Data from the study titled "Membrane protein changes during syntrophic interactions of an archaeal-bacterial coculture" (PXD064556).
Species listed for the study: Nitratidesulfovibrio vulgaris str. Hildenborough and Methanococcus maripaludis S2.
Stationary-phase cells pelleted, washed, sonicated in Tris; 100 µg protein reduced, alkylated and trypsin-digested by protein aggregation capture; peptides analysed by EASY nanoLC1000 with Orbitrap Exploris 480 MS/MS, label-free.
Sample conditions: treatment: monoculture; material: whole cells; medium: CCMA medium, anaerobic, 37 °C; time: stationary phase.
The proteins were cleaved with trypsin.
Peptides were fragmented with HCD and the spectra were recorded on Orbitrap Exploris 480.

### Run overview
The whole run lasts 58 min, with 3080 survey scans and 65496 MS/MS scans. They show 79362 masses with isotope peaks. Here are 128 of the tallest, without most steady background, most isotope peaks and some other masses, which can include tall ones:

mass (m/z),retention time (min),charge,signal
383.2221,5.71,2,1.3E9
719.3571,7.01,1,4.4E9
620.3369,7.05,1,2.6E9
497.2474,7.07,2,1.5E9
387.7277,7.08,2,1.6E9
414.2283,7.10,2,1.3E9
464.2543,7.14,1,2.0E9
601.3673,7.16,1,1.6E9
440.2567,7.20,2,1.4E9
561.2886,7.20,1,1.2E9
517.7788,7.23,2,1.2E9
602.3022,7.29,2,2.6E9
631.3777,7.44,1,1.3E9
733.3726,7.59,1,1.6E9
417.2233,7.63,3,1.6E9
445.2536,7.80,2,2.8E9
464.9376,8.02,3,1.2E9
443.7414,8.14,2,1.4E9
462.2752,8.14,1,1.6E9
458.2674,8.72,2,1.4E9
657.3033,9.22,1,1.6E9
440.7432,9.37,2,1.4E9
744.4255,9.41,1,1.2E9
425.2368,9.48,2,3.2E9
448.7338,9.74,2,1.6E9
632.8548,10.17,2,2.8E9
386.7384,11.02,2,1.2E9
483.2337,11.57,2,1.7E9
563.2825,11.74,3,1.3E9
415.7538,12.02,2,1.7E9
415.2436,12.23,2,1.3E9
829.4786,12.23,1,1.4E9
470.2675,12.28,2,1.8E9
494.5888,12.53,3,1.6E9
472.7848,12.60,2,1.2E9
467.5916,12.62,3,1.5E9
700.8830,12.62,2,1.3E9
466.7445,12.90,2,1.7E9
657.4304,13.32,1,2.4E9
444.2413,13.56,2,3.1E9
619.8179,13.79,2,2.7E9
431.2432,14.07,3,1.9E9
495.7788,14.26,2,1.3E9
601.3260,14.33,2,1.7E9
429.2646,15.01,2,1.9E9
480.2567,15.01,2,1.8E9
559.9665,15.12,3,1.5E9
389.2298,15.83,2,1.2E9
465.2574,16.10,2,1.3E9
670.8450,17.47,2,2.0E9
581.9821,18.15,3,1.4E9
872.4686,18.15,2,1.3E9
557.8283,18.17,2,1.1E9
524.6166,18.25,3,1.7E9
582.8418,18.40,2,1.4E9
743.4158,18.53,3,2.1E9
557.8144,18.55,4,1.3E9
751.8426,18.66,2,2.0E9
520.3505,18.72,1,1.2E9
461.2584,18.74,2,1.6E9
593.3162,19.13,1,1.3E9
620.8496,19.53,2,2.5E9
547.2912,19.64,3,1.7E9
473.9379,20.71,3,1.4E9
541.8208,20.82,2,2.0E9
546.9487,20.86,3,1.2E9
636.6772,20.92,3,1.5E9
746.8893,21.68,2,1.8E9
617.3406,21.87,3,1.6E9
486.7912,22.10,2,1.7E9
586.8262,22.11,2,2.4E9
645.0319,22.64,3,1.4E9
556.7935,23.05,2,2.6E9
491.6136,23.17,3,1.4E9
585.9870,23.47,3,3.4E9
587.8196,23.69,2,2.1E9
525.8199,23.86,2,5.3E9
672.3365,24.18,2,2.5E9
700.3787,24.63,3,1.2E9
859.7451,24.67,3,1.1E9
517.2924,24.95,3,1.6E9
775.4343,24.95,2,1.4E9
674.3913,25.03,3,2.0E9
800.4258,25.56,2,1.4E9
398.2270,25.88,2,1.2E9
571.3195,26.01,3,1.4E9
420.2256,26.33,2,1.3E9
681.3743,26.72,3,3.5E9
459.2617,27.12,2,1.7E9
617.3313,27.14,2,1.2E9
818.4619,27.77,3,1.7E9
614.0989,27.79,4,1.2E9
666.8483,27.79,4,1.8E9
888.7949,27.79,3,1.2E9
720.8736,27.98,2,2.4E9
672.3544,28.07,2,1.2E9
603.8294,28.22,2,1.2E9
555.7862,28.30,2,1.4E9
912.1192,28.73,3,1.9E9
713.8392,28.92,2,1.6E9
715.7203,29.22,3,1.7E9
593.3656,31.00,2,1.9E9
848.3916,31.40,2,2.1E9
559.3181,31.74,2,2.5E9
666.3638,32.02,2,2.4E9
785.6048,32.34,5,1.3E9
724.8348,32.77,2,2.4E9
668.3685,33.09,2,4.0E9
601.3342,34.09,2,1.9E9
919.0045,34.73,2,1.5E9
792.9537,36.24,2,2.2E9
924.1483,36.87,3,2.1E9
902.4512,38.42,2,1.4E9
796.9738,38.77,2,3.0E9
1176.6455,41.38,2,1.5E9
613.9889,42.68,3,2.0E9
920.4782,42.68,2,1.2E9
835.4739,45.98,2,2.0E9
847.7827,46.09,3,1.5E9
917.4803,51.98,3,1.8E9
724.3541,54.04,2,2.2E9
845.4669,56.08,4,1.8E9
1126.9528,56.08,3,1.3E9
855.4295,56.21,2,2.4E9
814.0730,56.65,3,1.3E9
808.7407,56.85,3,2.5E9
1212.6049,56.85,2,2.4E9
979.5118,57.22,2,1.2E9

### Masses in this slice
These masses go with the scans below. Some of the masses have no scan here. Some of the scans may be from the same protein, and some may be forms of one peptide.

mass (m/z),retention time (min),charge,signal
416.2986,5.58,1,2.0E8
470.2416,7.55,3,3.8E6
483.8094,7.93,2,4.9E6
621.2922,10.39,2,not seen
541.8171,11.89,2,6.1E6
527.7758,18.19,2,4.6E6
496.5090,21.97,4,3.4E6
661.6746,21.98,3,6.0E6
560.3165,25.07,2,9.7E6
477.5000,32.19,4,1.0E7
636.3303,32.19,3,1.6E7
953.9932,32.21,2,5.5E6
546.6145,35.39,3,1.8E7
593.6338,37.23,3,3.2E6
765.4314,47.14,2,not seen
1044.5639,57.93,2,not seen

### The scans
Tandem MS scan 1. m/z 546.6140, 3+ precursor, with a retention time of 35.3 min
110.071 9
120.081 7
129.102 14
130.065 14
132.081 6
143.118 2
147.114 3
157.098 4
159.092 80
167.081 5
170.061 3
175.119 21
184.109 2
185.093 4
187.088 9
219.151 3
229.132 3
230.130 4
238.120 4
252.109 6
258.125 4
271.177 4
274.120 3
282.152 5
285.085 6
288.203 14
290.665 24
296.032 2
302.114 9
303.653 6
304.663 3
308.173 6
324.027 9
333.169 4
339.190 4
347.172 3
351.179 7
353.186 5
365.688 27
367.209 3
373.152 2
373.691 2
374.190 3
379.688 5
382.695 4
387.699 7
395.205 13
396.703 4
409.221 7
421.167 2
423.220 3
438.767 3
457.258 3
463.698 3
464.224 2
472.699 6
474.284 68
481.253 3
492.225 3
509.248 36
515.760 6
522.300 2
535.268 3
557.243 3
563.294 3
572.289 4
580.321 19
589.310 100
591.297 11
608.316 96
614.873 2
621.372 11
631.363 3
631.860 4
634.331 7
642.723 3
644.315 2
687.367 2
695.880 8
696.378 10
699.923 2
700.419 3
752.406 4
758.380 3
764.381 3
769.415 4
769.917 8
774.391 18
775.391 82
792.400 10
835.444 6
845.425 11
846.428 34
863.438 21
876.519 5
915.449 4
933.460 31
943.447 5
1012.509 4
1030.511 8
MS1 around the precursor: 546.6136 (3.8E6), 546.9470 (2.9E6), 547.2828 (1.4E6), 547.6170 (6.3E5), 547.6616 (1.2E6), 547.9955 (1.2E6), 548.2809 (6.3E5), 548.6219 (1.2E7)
Candidate: none found

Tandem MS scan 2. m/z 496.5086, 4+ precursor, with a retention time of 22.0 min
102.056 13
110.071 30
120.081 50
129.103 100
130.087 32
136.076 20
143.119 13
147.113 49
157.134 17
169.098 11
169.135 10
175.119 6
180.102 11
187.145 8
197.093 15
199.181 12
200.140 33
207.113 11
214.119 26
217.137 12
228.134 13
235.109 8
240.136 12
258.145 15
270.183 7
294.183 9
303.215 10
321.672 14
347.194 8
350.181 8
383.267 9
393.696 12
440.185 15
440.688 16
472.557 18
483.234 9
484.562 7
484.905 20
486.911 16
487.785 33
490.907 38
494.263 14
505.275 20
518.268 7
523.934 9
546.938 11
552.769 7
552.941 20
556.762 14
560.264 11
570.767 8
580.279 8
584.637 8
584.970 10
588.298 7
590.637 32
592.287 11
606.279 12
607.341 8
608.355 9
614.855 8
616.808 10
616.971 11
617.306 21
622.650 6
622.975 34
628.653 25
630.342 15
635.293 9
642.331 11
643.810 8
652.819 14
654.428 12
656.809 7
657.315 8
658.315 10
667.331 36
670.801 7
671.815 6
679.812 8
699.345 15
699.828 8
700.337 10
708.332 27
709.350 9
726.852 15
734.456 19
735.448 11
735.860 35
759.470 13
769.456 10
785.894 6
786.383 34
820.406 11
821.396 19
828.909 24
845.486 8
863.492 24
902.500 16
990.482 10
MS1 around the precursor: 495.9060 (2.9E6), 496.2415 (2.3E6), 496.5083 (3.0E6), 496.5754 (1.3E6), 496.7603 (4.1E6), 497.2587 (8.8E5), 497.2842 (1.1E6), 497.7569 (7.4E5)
Candidate: VNLSVHTLEGFSGHSDRK
Conf.: confident
Protein: Transcription termination factor FttA (fttA, Q6LZD5)
What each peak is: 102.056 -> E immonium, 110.071 -> H immonium, 120.081 -> F immonium, 129.103 -> y(1)-H2O, 130.087 -> y(1)-NH3, 147.113 -> y(1), 169.098 -> y(4)+++, 197.093 -> b(2)-NH3, 214.119 -> b(2), 303.215 -> y(2), 321.672 -> y(5)++, 350.181 -> y(6)++, 393.696 -> y(7)++, 490.907 -> y(13)+++, 505.275 -> y(4), 523.934 -> y(14)+++, 552.941 -> y(15)+++, 560.264 -> y(10)++, 590.637 -> y(16)+++, 616.808 -> y(11)++, 628.653 -> y(17)+++, 642.331 -> y(5), 658.315 -> y(12)-H2O++, 667.331 -> y(12)++, 699.345 -> y(6), 726.852 -> y(13)-H2O++, 735.860 -> y(13)++, 786.383 -> y(7), 820.406 -> y(15)-NH3++, 828.909 -> y(15)++, 990.482 -> y(9)

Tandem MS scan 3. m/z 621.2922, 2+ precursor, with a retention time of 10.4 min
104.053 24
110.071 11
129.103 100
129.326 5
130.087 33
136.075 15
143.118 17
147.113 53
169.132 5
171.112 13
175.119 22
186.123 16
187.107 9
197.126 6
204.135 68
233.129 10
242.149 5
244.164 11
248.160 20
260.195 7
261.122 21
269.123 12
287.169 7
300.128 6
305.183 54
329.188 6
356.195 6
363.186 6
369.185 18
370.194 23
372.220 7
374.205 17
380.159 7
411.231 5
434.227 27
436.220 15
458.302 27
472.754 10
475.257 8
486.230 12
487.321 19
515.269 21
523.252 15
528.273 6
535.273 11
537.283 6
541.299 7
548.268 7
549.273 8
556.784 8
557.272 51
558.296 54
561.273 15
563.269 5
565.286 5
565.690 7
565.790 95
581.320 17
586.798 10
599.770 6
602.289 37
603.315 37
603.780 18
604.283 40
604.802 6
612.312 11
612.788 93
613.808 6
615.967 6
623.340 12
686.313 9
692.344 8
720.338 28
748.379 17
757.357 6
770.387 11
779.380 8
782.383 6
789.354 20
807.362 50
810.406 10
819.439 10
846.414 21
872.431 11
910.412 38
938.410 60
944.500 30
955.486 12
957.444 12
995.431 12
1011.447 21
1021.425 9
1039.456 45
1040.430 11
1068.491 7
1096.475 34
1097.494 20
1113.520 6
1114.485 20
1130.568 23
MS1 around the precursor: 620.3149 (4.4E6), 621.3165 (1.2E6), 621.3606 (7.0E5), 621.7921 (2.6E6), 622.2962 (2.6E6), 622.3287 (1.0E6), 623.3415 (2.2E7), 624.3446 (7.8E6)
Candidate: no confident match

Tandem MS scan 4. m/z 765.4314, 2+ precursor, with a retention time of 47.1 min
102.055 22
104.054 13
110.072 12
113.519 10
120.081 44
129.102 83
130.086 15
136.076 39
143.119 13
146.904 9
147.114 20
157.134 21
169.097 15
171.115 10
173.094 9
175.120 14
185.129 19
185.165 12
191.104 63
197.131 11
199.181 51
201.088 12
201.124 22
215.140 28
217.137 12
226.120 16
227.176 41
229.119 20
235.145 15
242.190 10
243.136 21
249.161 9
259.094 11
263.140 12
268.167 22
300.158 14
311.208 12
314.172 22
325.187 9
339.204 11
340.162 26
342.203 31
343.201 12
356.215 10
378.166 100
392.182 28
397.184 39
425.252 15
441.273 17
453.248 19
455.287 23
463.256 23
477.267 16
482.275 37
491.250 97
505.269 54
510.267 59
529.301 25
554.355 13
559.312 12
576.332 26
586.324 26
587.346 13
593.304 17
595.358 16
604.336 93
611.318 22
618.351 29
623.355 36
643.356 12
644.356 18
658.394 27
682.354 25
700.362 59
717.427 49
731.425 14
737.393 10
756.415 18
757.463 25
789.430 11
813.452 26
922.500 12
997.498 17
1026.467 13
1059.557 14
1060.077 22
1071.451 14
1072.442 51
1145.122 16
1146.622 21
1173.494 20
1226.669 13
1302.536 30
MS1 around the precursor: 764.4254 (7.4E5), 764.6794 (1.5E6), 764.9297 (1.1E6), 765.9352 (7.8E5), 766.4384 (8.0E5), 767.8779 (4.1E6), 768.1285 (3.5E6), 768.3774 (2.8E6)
Candidate: unassigned

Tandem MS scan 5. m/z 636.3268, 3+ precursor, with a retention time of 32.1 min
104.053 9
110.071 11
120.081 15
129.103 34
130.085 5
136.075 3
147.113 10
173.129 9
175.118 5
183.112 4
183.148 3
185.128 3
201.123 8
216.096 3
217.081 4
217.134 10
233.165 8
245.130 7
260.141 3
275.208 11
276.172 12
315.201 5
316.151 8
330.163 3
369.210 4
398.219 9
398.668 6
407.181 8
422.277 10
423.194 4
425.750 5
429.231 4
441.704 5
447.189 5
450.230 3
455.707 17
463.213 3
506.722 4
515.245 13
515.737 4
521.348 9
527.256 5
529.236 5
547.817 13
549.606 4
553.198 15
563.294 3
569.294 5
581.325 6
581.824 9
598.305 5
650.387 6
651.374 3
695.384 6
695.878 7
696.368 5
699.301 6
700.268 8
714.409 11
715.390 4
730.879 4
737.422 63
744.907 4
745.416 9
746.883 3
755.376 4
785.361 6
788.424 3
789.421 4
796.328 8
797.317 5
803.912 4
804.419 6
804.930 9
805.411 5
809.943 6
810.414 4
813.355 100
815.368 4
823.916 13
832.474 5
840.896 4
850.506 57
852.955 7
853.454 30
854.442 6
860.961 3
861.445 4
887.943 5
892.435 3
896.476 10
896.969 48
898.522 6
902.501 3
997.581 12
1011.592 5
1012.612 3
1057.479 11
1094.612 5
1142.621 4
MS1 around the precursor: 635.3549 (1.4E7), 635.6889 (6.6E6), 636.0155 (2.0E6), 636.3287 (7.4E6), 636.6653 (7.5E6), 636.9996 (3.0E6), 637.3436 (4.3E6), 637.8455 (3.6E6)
Candidate: IFHEGDNPFLSEVFKK
Conf.: fairly confident
Protein: Transcription termination factor FttA (fttA, Q6LZD5)
What each peak is: 110.071 -> H immonium, 120.081 -> F immonium, 129.103 -> y(1)-H2O, 130.085 -> y(1)-NH3, 147.113 -> y(1), 173.129 -> int. LS-CO, 183.112 -> int. LS-H2O, 201.123 -> int. LS, 217.081 -> int. SE, 217.134 -> int. PF-CO, 233.165 -> a(2), 245.130 -> int. PF, 275.208 -> y(2), 276.172 -> int. FK, 316.151 -> int. SEV, 369.210 -> y(6)++, 398.219 -> b(3), 398.668 -> b(7)-NH3++, 407.181 -> b(7)++, 422.277 -> y(3), 425.750 -> y(7)++, 447.189 -> b(8)-NH3++, 455.707 -> b(8)++, 521.348 -> y(4), 527.256 -> b(4), 529.236 -> b(9)++, 547.817 -> y(9)++, 650.387 -> y(5), 699.301 -> b(6), 737.422 -> y(6), 746.883 -> y(13)-NH3++, 755.376 -> y(13)++, 785.361 -> a(7), 796.328 -> b(7)-NH3, 813.355 -> b(7), 823.916 -> y(14)++, 850.506 -> y(7), 997.581 -> y(8), 1057.479 -> b(9), 1094.612 -> y(9)

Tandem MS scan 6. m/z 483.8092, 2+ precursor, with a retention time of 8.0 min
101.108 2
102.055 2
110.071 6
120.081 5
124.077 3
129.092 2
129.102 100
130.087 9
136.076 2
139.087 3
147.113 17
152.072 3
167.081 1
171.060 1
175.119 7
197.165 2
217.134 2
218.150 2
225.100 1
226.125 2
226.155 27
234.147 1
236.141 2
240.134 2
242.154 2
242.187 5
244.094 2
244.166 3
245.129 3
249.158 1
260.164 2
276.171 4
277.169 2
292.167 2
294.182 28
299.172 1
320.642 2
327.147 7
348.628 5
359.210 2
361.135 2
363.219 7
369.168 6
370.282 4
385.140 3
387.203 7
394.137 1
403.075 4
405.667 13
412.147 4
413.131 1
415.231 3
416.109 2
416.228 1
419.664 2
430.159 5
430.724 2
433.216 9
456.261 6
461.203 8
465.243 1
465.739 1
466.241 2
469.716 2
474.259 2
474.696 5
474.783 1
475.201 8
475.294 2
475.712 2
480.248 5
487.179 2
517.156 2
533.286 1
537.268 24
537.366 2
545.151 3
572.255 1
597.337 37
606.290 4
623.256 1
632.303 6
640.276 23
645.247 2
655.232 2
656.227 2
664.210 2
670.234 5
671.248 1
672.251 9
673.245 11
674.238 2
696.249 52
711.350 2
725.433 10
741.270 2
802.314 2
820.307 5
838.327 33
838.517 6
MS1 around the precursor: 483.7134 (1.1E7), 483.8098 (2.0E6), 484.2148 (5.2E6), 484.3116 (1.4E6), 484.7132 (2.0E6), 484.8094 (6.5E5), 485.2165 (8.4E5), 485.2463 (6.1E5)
Candidate: KLKPIPDR
Conf.: leaning
Protein: Transcription termination factor FttA (fttA, Q6LZD5), if the peptide is right
What each peak is: 101.108 -> a(1), 175.119 -> y(1), 242.187 -> b(2), 299.172 -> y(5)++, 363.219 -> y(6)++, 370.282 -> b(3), 387.203 -> y(3), 475.294 -> parent-NH3++, 597.337 -> y(5), 725.433 -> y(6), 838.517 -> y(7)

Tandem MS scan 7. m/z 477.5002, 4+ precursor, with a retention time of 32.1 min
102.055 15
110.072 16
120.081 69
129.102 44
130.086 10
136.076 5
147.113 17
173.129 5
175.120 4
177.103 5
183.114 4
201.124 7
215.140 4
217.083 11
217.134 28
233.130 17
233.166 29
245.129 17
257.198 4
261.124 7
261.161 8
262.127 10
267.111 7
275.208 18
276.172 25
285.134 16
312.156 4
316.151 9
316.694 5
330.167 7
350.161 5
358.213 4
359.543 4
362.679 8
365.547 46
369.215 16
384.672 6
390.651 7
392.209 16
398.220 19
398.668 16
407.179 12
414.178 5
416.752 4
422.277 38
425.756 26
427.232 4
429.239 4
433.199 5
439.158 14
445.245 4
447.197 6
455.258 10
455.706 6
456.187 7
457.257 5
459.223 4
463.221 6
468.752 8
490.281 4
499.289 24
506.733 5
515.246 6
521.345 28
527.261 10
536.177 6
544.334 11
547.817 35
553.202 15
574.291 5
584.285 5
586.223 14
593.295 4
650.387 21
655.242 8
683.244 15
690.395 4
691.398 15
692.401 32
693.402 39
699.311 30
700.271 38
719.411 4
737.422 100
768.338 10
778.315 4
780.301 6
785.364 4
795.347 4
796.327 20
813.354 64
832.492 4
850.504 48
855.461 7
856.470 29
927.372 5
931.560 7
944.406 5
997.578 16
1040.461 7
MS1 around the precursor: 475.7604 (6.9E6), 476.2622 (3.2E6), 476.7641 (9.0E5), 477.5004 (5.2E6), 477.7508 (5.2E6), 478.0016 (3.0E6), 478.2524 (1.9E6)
The same neutral mass as scan 5, at another charge and at about the same time. Shared peaks include scan 5's y(4), y(5), y(6), y(6)++, y(7), y(7)++, y(8) and y(9)++.
Candidate: IFHEGDNPFLSEVFKK
Conf.: confident
Protein: Transcription termination factor FttA (fttA, Q6LZD5)
What each peak is: 102.055 -> E immonium, 110.072 -> H immonium, 120.081 -> F immonium, 129.102 -> y(1)-H2O, 130.086 -> y(1)-NH3, 147.113 -> y(1), 173.129 -> int. LS-CO, 183.114 -> int. LS-H2O, 201.124 -> int. LS, 217.083 -> int. SE, 217.134 -> int. PF-CO, 233.166 -> a(2), 245.129 -> int. PF, 257.198 -> y(2)-H2O, 261.161 -> b(2), 267.111 -> int. HE, 275.208 -> y(2), 276.172 -> int. FK, 285.134 -> int. FH, 312.156 -> int. LSE-H2O, 316.151 -> int. SEV, 316.694 -> y(5)-H2O++, 330.167 -> int. LSE, 350.161 -> b(6)++, 358.213 -> int. PFL, 365.547 -> y(9)+++, 369.215 -> y(6)++, 398.220 -> b(3), 398.668 -> b(7)-NH3++, 407.179 -> b(7)++, 414.178 -> int. FHE, 416.752 -> y(7)-H2O++, 422.277 -> y(3), 425.756 -> y(7)++, 439.158 -> int. HEGD, 445.245 -> int. PFLS, 447.197 -> b(8)-NH3++, 455.706 -> b(8)++, 463.221 -> int. SEVF, 490.281 -> y(8)-H2O++, 499.289 -> y(8)++, 521.345 -> y(4), 527.261 -> b(4), 547.817 -> y(9)++, 574.291 -> int. PFLSE, 584.285 -> b(5), 650.387 -> y(5), 699.311 -> b(6), 719.411 -> y(6)-H2O, 737.422 -> y(6), 785.364 -> a(7), 795.347 -> b(7)-H2O, 796.327 -> b(7)-NH3, 813.354 -> b(7), 832.492 -> y(7)-H2O, 850.504 -> y(7), 997.578 -> y(8)

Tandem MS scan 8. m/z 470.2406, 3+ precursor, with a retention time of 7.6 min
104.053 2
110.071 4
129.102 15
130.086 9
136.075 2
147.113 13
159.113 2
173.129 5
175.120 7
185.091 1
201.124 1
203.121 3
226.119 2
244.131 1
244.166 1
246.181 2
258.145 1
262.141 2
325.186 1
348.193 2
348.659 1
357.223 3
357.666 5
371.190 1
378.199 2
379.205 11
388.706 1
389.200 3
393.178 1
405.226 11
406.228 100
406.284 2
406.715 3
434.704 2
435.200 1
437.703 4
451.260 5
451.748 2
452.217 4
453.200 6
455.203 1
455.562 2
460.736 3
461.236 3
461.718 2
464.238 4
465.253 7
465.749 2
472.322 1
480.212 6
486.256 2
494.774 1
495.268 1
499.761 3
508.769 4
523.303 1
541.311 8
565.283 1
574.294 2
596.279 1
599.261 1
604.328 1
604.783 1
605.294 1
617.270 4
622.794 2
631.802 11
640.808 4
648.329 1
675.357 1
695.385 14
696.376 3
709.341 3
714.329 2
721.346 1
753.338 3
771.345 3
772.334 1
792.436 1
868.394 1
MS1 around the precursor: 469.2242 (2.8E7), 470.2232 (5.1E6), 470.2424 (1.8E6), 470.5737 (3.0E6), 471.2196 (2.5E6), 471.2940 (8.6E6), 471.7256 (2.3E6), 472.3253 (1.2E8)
Candidate: unknown

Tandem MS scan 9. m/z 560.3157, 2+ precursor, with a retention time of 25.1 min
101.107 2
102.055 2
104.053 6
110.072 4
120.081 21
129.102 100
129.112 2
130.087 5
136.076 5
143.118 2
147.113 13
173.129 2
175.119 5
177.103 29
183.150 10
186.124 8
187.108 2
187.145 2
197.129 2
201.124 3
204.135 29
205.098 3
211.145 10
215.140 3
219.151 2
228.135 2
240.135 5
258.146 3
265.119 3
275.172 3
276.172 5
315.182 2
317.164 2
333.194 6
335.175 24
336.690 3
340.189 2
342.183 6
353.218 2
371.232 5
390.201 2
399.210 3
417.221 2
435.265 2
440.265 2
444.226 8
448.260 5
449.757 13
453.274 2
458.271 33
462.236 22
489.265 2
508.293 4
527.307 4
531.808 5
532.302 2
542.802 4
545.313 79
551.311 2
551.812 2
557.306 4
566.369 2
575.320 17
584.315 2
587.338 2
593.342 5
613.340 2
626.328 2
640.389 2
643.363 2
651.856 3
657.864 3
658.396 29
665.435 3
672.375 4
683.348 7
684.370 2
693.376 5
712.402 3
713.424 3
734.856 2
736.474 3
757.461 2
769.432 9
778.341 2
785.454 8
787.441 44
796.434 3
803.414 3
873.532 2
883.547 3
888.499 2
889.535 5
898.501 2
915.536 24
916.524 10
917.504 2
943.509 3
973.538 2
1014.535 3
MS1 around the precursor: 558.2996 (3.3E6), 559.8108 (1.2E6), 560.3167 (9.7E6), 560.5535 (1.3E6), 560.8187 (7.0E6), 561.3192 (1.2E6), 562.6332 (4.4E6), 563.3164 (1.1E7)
Candidate: GFKEIPLMGK
Conf.: confident
Protein: Transcription termination factor FttA (fttA, Q6LZD5)
What each peak is: 101.107 -> K immonium, 102.055 -> E immonium, 104.053 -> M immonium, 120.081 -> F immonium, 129.102 -> y(1)-H2O, 130.087 -> y(1)-NH3, 147.113 -> y(1), 177.103 -> a(2), 183.150 -> int. IP-CO, 186.124 -> y(2)-H2O, 187.108 -> y(2)-NH3, 204.135 -> y(2), 205.098 -> b(2), 211.145 -> int. IP, 240.135 -> int. KE-H2O, 258.146 -> int. KE, 276.172 -> int. FK, 315.182 -> b(3)-H2O, 317.164 -> y(3)-H2O, 333.194 -> b(3), 335.175 -> y(3), 336.690 -> b(6)++, 340.189 -> int. EIP, 342.183 -> int. PLM, 353.218 -> int. KEI-H2O, 371.232 -> int. KEI, 444.226 -> b(4)-H2O, 448.260 -> y(4), 449.757 -> y(8)-NH3++, 453.274 -> int. EIPL, 458.271 -> y(8)++, 462.236 -> b(4), 531.808 -> y(9)++, 545.313 -> y(5), 551.311 -> parent-H2O++, 551.812 -> parent-H2O++ isotope, 557.306 -> b(5)-H2O, 575.320 -> b(5), 658.396 -> y(6), 672.375 -> b(6), 757.461 -> a(7), 769.432 -> y(7)-H2O, 785.454 -> b(7), 787.441 -> y(7), 915.536 -> y(8)

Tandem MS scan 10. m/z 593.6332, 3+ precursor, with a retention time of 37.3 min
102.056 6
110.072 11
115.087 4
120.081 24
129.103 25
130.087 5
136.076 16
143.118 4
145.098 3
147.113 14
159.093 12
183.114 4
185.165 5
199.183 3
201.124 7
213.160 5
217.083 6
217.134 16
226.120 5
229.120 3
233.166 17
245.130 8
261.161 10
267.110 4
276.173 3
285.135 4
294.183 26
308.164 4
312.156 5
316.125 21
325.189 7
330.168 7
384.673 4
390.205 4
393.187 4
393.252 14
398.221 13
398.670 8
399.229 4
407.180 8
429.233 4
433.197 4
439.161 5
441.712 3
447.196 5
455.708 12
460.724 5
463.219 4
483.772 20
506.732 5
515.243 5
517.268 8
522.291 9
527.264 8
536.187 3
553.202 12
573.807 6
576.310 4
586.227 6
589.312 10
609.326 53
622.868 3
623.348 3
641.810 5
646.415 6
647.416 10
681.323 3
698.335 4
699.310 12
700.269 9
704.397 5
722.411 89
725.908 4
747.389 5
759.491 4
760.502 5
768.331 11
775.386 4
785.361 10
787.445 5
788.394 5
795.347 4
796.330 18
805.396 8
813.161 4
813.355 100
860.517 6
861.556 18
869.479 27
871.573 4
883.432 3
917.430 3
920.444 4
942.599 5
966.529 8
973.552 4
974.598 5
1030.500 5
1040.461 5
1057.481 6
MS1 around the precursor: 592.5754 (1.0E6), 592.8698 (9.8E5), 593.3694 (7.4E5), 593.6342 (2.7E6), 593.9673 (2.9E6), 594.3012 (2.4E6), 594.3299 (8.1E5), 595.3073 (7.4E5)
Compared with scan 5, this peptide measures about 128.08 Da lighter. Shared peaks include scan 5's b(3), b(4), b(6), b(7), b(7)++, b(8)++, b(9) and y(1). Shifted by that mass, divided by the ion's charge: that scan's y(6) to 609.326 (y(5) here), y(7) to 722.411 (y(6) here), y(9) to 966.529 (y(8) here), y(9)++ to 483.772 (y(8)++ here).
Candidate: IFHEGDNPFLSEVFK
Conf.: confident
Protein: Transcription termination factor FttA (fttA, Q6LZD5)
What each peak is: 102.056 -> E immonium, 110.072 -> H immonium, 120.081 -> F immonium, 129.103 -> y(1)-H2O, 130.087 -> y(1)-NH3, 147.113 -> y(1), 183.114 -> int. LS-H2O, 201.124 -> int. LS, 217.083 -> int. SE, 217.134 -> int. PF-CO, 229.120 -> int. EV, 233.166 -> a(2), 245.130 -> int. PF, 261.161 -> b(2), 267.110 -> int. HE, 276.173 -> y(2)-H2O, 285.135 -> int. FH, 294.183 -> y(2), 312.156 -> int. LSE-H2O, 330.168 -> int. LSE, 393.252 -> y(3), 398.221 -> b(3), 398.670 -> b(7)-NH3++, 407.180 -> b(7)++, 429.233 -> int. LSEV, 439.161 -> int. HEGD, 447.196 -> b(8)-NH3++, 455.708 -> b(8)++, 463.219 -> int. SEVF, 483.772 -> y(8)++, 522.291 -> y(4), 527.264 -> b(4), 609.326 -> y(5), 699.310 -> b(6), 704.397 -> y(6)-H2O, 722.411 -> y(6), 785.361 -> a(7), 795.347 -> b(7)-H2O, 796.330 -> b(7)-NH3, 813.355 -> b(7), 869.479 -> y(7), 966.529 -> y(8), 1057.481 -> b(9)

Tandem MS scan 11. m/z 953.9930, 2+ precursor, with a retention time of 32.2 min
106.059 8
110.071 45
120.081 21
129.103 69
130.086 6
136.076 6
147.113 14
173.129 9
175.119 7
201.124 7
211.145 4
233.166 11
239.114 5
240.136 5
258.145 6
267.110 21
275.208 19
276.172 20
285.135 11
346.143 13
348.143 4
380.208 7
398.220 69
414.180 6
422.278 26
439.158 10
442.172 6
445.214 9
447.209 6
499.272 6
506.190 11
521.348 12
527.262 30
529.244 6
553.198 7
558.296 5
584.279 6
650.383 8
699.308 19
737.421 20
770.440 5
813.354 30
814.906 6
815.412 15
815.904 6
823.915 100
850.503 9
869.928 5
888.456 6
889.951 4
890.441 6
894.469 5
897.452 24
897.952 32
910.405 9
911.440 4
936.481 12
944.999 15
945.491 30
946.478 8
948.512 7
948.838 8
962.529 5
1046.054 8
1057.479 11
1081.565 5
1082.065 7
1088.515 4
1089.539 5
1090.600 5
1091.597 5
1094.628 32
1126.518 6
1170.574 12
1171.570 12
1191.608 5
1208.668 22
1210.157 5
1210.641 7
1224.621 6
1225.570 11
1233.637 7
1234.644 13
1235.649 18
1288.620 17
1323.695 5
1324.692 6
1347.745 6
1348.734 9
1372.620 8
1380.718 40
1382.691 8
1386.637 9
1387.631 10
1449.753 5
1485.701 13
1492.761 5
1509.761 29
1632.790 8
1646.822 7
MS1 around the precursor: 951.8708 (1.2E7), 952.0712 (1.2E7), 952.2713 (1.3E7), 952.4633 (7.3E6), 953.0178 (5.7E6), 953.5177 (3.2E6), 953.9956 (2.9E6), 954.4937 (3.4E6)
Same neutral mass as scan 7, at another charge and at about the same time. Shared peaks include that scan's b(7), y(1), y(2), y(3), y(4), y(5), y(6) and y(7).
Candidate: IFHEGDNPFLSEVFKK
Conf.: confident
Protein: Transcription termination factor FttA (fttA, Q6LZD5)
What each peak is: 110.071 -> H immonium, 120.081 -> F immonium, 129.103 -> y(1)-H2O, 130.086 -> y(1)-NH3, 147.113 -> y(1), 173.129 -> int. LS-CO, 201.124 -> int. LS, 233.166 -> a(2), 239.114 -> int. HE-CO, 267.110 -> int. HE, 275.208 -> y(2), 276.172 -> int. FK, 285.135 -> int. FH, 380.208 -> b(3)-H2O, 398.220 -> b(3), 414.180 -> int. FHE, 422.278 -> y(3), 439.158 -> int. HEGD, 521.348 -> y(4), 527.262 -> b(4), 529.244 -> b(9)++, 584.279 -> b(5), 650.383 -> y(5), 699.308 -> b(6), 737.421 -> y(6), 813.354 -> b(7), 814.906 -> y(14)-H2O++, 823.915 -> y(14)++, 850.503 -> y(7), 897.452 -> y(15)++, 897.952 -> y(15)++ isotope, 910.405 -> b(8), 1057.479 -> b(9), 1094.628 -> y(9), 1208.668 -> y(10), 1323.695 -> y(11), 1324.692 -> y(11) isotope, 1380.718 -> y(12), 1386.637 -> b(12), 1387.631 -> b(12) isotope, 1485.701 -> b(13), 1509.761 -> y(13), 1646.822 -> y(14)

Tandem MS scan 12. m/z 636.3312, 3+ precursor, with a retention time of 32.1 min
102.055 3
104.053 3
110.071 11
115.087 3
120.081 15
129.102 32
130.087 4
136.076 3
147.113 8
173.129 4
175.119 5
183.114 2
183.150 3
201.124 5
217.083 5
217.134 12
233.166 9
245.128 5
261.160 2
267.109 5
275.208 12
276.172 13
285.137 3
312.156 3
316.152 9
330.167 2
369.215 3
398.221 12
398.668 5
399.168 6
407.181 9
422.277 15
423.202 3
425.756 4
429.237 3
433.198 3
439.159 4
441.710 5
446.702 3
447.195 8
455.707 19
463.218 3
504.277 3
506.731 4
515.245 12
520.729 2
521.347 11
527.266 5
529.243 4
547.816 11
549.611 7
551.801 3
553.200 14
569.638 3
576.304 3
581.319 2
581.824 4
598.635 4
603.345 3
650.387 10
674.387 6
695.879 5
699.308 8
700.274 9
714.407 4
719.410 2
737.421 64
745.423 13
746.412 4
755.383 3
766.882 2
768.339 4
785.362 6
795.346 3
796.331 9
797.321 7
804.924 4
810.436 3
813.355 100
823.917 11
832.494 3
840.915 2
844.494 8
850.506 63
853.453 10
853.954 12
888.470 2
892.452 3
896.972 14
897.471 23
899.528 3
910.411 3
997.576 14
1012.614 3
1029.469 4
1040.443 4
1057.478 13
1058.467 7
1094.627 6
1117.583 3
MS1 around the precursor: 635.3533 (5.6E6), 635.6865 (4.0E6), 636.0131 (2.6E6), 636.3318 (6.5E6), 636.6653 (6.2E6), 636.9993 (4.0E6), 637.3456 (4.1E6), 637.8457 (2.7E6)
Same neutral mass as scan 7, in a different charge state and at about the same time. The peaks in common include scan 7's y(4), y(5), y(6), y(6)++, y(7), y(7)++, y(8) and y(9)++.
Candidate: IFHEGDNPFLSEVFKK
Conf.: confident
Protein: Transcription termination factor FttA (fttA, Q6LZD5)
What each peak is: 102.055 -> E immonium, 110.071 -> H immonium, 120.081 -> F immonium, 129.102 -> y(1)-H2O, 130.087 -> y(1)-NH3, 147.113 -> y(1), 173.129 -> int. LS-CO, 183.114 -> int. LS-H2O, 201.124 -> int. LS, 217.083 -> int. SE, 217.134 -> int. PF-CO, 233.166 -> a(2), 245.128 -> int. PF, 261.160 -> b(2), 267.109 -> int. HE, 275.208 -> y(2), 276.172 -> int. FK, 285.137 -> int. FH, 312.156 -> int. LSE-H2O, 316.152 -> int. SEV, 330.167 -> int. LSE, 369.215 -> y(6)++, 398.221 -> b(3), 398.668 -> b(7)-NH3++, 407.181 -> b(7)++, 422.277 -> y(3), 425.756 -> y(7)++, 429.237 -> int. LSEV, 439.159 -> int. HEGD, 446.702 -> b(8)-H2O++, 447.195 -> b(8)-NH3++, 455.707 -> b(8)++, 463.218 -> int. SEVF, 520.729 -> b(9)-NH3++, 521.347 -> y(4), 527.266 -> b(4), 529.243 -> b(9)++, 547.816 -> y(9)++, 549.611 -> y(14)+++, 598.635 -> y(15)+++, 650.387 -> y(5), 699.308 -> b(6), 719.410 -> y(6)-H2O, 737.421 -> y(6), 755.383 -> y(13)++, 785.362 -> a(7), 795.346 -> b(7)-H2O, 796.331 -> b(7)-NH3, 813.355 -> b(7), 823.917 -> y(14)++, 832.494 -> y(7)-H2O, 850.506 -> y(7), 910.411 -> b(8), 997.576 -> y(8), 1040.443 -> b(9)-NH3, 1057.478 -> b(9), 1094.627 -> y(9)

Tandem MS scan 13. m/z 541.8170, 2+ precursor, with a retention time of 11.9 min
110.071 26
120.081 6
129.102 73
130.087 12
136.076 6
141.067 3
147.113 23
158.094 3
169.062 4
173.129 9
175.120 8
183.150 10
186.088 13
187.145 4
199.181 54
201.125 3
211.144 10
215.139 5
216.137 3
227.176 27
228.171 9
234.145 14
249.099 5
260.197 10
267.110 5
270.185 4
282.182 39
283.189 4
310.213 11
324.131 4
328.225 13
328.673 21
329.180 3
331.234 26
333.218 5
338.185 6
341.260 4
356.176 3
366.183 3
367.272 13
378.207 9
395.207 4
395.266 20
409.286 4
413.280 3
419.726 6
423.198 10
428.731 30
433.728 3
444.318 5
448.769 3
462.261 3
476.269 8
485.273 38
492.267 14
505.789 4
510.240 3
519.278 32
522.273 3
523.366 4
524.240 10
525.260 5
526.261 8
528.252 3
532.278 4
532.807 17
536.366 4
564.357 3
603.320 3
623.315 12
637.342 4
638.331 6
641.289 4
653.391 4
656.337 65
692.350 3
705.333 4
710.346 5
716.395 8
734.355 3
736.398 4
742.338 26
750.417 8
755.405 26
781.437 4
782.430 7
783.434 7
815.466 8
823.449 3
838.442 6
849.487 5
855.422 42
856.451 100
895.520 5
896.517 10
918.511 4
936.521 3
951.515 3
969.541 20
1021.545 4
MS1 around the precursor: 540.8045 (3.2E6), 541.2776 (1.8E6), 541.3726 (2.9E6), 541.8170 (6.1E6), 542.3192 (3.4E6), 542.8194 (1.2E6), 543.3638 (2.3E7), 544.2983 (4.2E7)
Candidate: ILTVHGEVSK
Conf.: confident
Protein: Transcription termination factor FttA (fttA, Q6LZD5)
What each peak is: 110.071 -> H immonium, 129.102 -> y(1)-H2O, 130.087 -> y(1)-NH3, 147.113 -> y(1), 173.129 -> int. TV-CO, 187.145 -> int. LT-CO, 199.181 -> a(2), 201.125 -> int. TV, 215.139 -> int. LT, 216.137 -> y(2)-H2O, 227.176 -> b(2), 234.145 -> y(2), 310.213 -> b(3)-H2O, 324.131 -> int. HGE, 328.225 -> b(3), 328.673 -> y(6)++, 333.218 -> y(3), 338.185 -> int. TVH, 378.207 -> y(7)++, 395.207 -> int. TVHG, 409.286 -> b(4)-H2O, 419.726 -> y(8)-H2O++, 423.198 -> int. VHGE, 428.731 -> y(8)++, 462.261 -> y(4), 476.269 -> y(9)-H2O++, 485.273 -> y(9)++, 519.278 -> y(5), 532.807 -> parent-H2O++, 564.357 -> b(5), 638.331 -> y(6)-H2O, 656.337 -> y(6), 750.417 -> b(7), 755.405 -> y(7), 838.442 -> y(8)-H2O, 849.487 -> b(8), 856.451 -> y(8), 918.511 -> b(9)-H2O, 936.521 -> b(9), 969.541 -> y(9)

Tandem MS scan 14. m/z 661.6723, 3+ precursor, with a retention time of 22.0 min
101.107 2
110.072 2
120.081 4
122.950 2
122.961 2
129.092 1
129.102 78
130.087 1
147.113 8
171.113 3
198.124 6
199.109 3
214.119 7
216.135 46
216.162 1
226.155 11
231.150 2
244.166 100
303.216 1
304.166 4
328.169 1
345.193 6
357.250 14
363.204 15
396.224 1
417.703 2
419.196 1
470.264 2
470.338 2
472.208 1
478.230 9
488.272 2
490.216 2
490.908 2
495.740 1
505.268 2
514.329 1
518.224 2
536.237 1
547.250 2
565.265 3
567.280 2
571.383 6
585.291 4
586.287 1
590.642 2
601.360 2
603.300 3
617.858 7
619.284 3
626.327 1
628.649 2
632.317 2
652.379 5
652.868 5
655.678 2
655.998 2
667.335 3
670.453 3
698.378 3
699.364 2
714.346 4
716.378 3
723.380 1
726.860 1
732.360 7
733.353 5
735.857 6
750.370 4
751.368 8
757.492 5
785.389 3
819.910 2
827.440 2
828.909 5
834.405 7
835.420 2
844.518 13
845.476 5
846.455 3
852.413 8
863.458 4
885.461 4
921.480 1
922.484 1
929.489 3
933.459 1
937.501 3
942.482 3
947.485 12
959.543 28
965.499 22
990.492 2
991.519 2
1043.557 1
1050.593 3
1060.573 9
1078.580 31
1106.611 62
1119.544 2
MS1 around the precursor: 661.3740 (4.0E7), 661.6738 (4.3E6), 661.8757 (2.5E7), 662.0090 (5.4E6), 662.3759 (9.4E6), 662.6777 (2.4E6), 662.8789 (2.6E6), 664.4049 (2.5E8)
Same neutral mass as scan 2, in a different charge state and at about the same time. Shared peaks include scan 2's y(2), y(4), y(9), y(12)++, y(13)++, y(15)++, y(16)+++ and y(17)+++.
Candidate: VNLSVHTLEGFSGHSDRK
Conf.: fairly confident
Protein: Transcription termination factor FttA (fttA, Q6LZD5)
What each peak is: 101.107 -> K immonium, 110.072 -> H immonium, 120.081 -> F immonium, 129.102 -> y(1)-H2O, 130.087 -> y(1)-NH3, 147.113 -> y(1), 214.119 -> b(2), 303.216 -> y(2), 396.224 -> b(4)-H2O, 488.272 -> b(9)-H2O++, 495.740 -> y(9)++, 505.268 -> y(4), 590.642 -> y(16)+++, 628.649 -> y(17)+++, 655.678 -> parent-H2O+++, 655.998 -> parent-NH3+++, 667.335 -> y(12)++, 699.364 -> y(6), 726.860 -> y(13)-H2O++, 735.857 -> y(13)++, 785.389 -> y(14)++, 819.910 -> y(15)-H2O++, 828.909 -> y(15)++, 885.461 -> y(16)++, 933.459 -> y(8), 942.482 -> y(17)++, 990.492 -> y(9)
Further peaks fit a co-eluting peptide: SKFDSSVTIIPK (2+, m/z 661.37): 216.135 -> b(2), 244.166 -> y(2), 357.250 -> y(3), 363.204 -> b(3), 470.338 -> y(4), 478.230 -> b(4), 565.265 -> b(5), 571.383 -> y(5), 670.453 -> y(6), 751.368 -> b(7), 844.518 -> y(8), 852.413 -> b(8), 959.543 -> y(9), 965.499 -> b(9), 1078.580 -> b(10), 1106.611 -> y(10)

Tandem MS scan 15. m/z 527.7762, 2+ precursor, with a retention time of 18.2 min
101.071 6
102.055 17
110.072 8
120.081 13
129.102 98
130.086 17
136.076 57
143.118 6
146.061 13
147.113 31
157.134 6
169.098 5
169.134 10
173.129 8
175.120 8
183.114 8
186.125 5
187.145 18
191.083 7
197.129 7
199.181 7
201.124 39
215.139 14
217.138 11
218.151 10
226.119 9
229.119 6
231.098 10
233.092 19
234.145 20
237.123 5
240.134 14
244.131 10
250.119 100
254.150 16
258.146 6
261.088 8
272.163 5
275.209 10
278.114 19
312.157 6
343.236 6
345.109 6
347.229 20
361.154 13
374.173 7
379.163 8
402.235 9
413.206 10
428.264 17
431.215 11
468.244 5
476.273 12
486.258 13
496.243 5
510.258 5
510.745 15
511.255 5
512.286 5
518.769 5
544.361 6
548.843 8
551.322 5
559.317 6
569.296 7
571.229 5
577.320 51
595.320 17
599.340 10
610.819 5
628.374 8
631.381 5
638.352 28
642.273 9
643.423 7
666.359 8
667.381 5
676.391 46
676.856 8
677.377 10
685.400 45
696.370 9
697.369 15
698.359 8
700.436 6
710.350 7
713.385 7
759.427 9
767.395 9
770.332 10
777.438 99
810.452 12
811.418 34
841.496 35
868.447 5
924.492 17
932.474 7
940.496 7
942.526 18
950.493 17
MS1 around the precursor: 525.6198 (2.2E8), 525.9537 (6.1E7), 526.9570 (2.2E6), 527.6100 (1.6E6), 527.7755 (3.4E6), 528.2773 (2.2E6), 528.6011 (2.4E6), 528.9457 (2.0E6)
Candidate: NYTVTELSK
Conf.: confident
Protein: Transcriptional regulator, ArsR family member (MMP0637, Q6LZJ0)
What each peak is: 102.055 -> E immonium, 129.102 -> y(1)-H2O, 130.086 -> y(1)-NH3, 136.076 -> Y immonium, 147.113 -> y(1), 234.145 -> y(2), 250.119 -> a(2), 261.088 -> b(2)-NH3, 278.114 -> b(2), 347.229 -> y(3), 361.154 -> b(3)-H2O, 379.163 -> b(3), 431.215 -> int. TVTE, 476.273 -> y(4), 518.769 -> parent-H2O++, 577.320 -> y(5), 676.391 -> y(6), 759.427 -> y(7)-H2O, 777.438 -> y(7), 940.496 -> y(8)

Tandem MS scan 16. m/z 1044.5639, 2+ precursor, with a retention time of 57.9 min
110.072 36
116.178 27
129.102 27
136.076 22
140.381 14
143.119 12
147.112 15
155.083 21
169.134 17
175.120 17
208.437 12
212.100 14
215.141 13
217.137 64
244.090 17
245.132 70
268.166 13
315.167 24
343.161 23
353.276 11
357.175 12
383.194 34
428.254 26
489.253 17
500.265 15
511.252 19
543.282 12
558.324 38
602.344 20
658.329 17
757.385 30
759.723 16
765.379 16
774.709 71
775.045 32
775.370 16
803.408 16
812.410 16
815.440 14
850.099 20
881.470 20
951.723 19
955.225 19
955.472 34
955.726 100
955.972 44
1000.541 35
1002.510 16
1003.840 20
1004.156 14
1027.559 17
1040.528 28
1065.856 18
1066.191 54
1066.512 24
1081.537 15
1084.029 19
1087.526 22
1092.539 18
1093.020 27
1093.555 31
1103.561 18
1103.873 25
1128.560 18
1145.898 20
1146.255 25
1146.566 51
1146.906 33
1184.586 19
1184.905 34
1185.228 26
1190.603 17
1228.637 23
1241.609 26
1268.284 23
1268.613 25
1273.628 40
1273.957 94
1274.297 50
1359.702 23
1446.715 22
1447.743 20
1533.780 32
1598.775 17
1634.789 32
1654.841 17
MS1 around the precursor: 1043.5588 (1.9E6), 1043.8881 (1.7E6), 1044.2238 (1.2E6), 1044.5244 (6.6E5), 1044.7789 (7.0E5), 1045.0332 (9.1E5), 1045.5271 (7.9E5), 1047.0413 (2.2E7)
Candidate: unassigned

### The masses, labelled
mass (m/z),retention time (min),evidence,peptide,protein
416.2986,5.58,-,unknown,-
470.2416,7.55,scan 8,unknown,-
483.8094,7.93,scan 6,KLKPIPDR (uncertain),"fttA, if the peptide is right"
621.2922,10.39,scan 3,unknown,-
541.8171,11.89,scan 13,ILTVHGEVSK,fttA
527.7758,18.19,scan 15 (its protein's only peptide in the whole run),NYTVTELSK,"Transcriptional regulator, ArsR family member (Q6LZJ0) (rests on one peptide)"
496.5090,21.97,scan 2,VNLSVHTLEGFSGHSDRK,fttA
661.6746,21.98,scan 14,VNLSVHTLEGFSGHSDRK,fttA
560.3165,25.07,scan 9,GFKEIPLMGK,fttA
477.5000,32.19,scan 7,IFHEGDNPFLSEVFKK,fttA
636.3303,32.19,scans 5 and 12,IFHEGDNPFLSEVFKK,fttA
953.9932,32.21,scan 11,IFHEGDNPFLSEVFKK,fttA
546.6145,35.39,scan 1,unknown,-
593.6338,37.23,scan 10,IFHEGDNPFLSEVFK,fttA
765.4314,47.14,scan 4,unknown,-
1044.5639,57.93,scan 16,unknown,-

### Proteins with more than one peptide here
- Scans 2, 5, 7, 9, 10, 11, 12, 13 and 14: 5 peptides of Transcription termination factor FttA (fttA, Q6LZD5). These scans cover residues 468-483, 547-556, 565-582 and 598-607 of its 635 residues. Scan 6 may belong here too.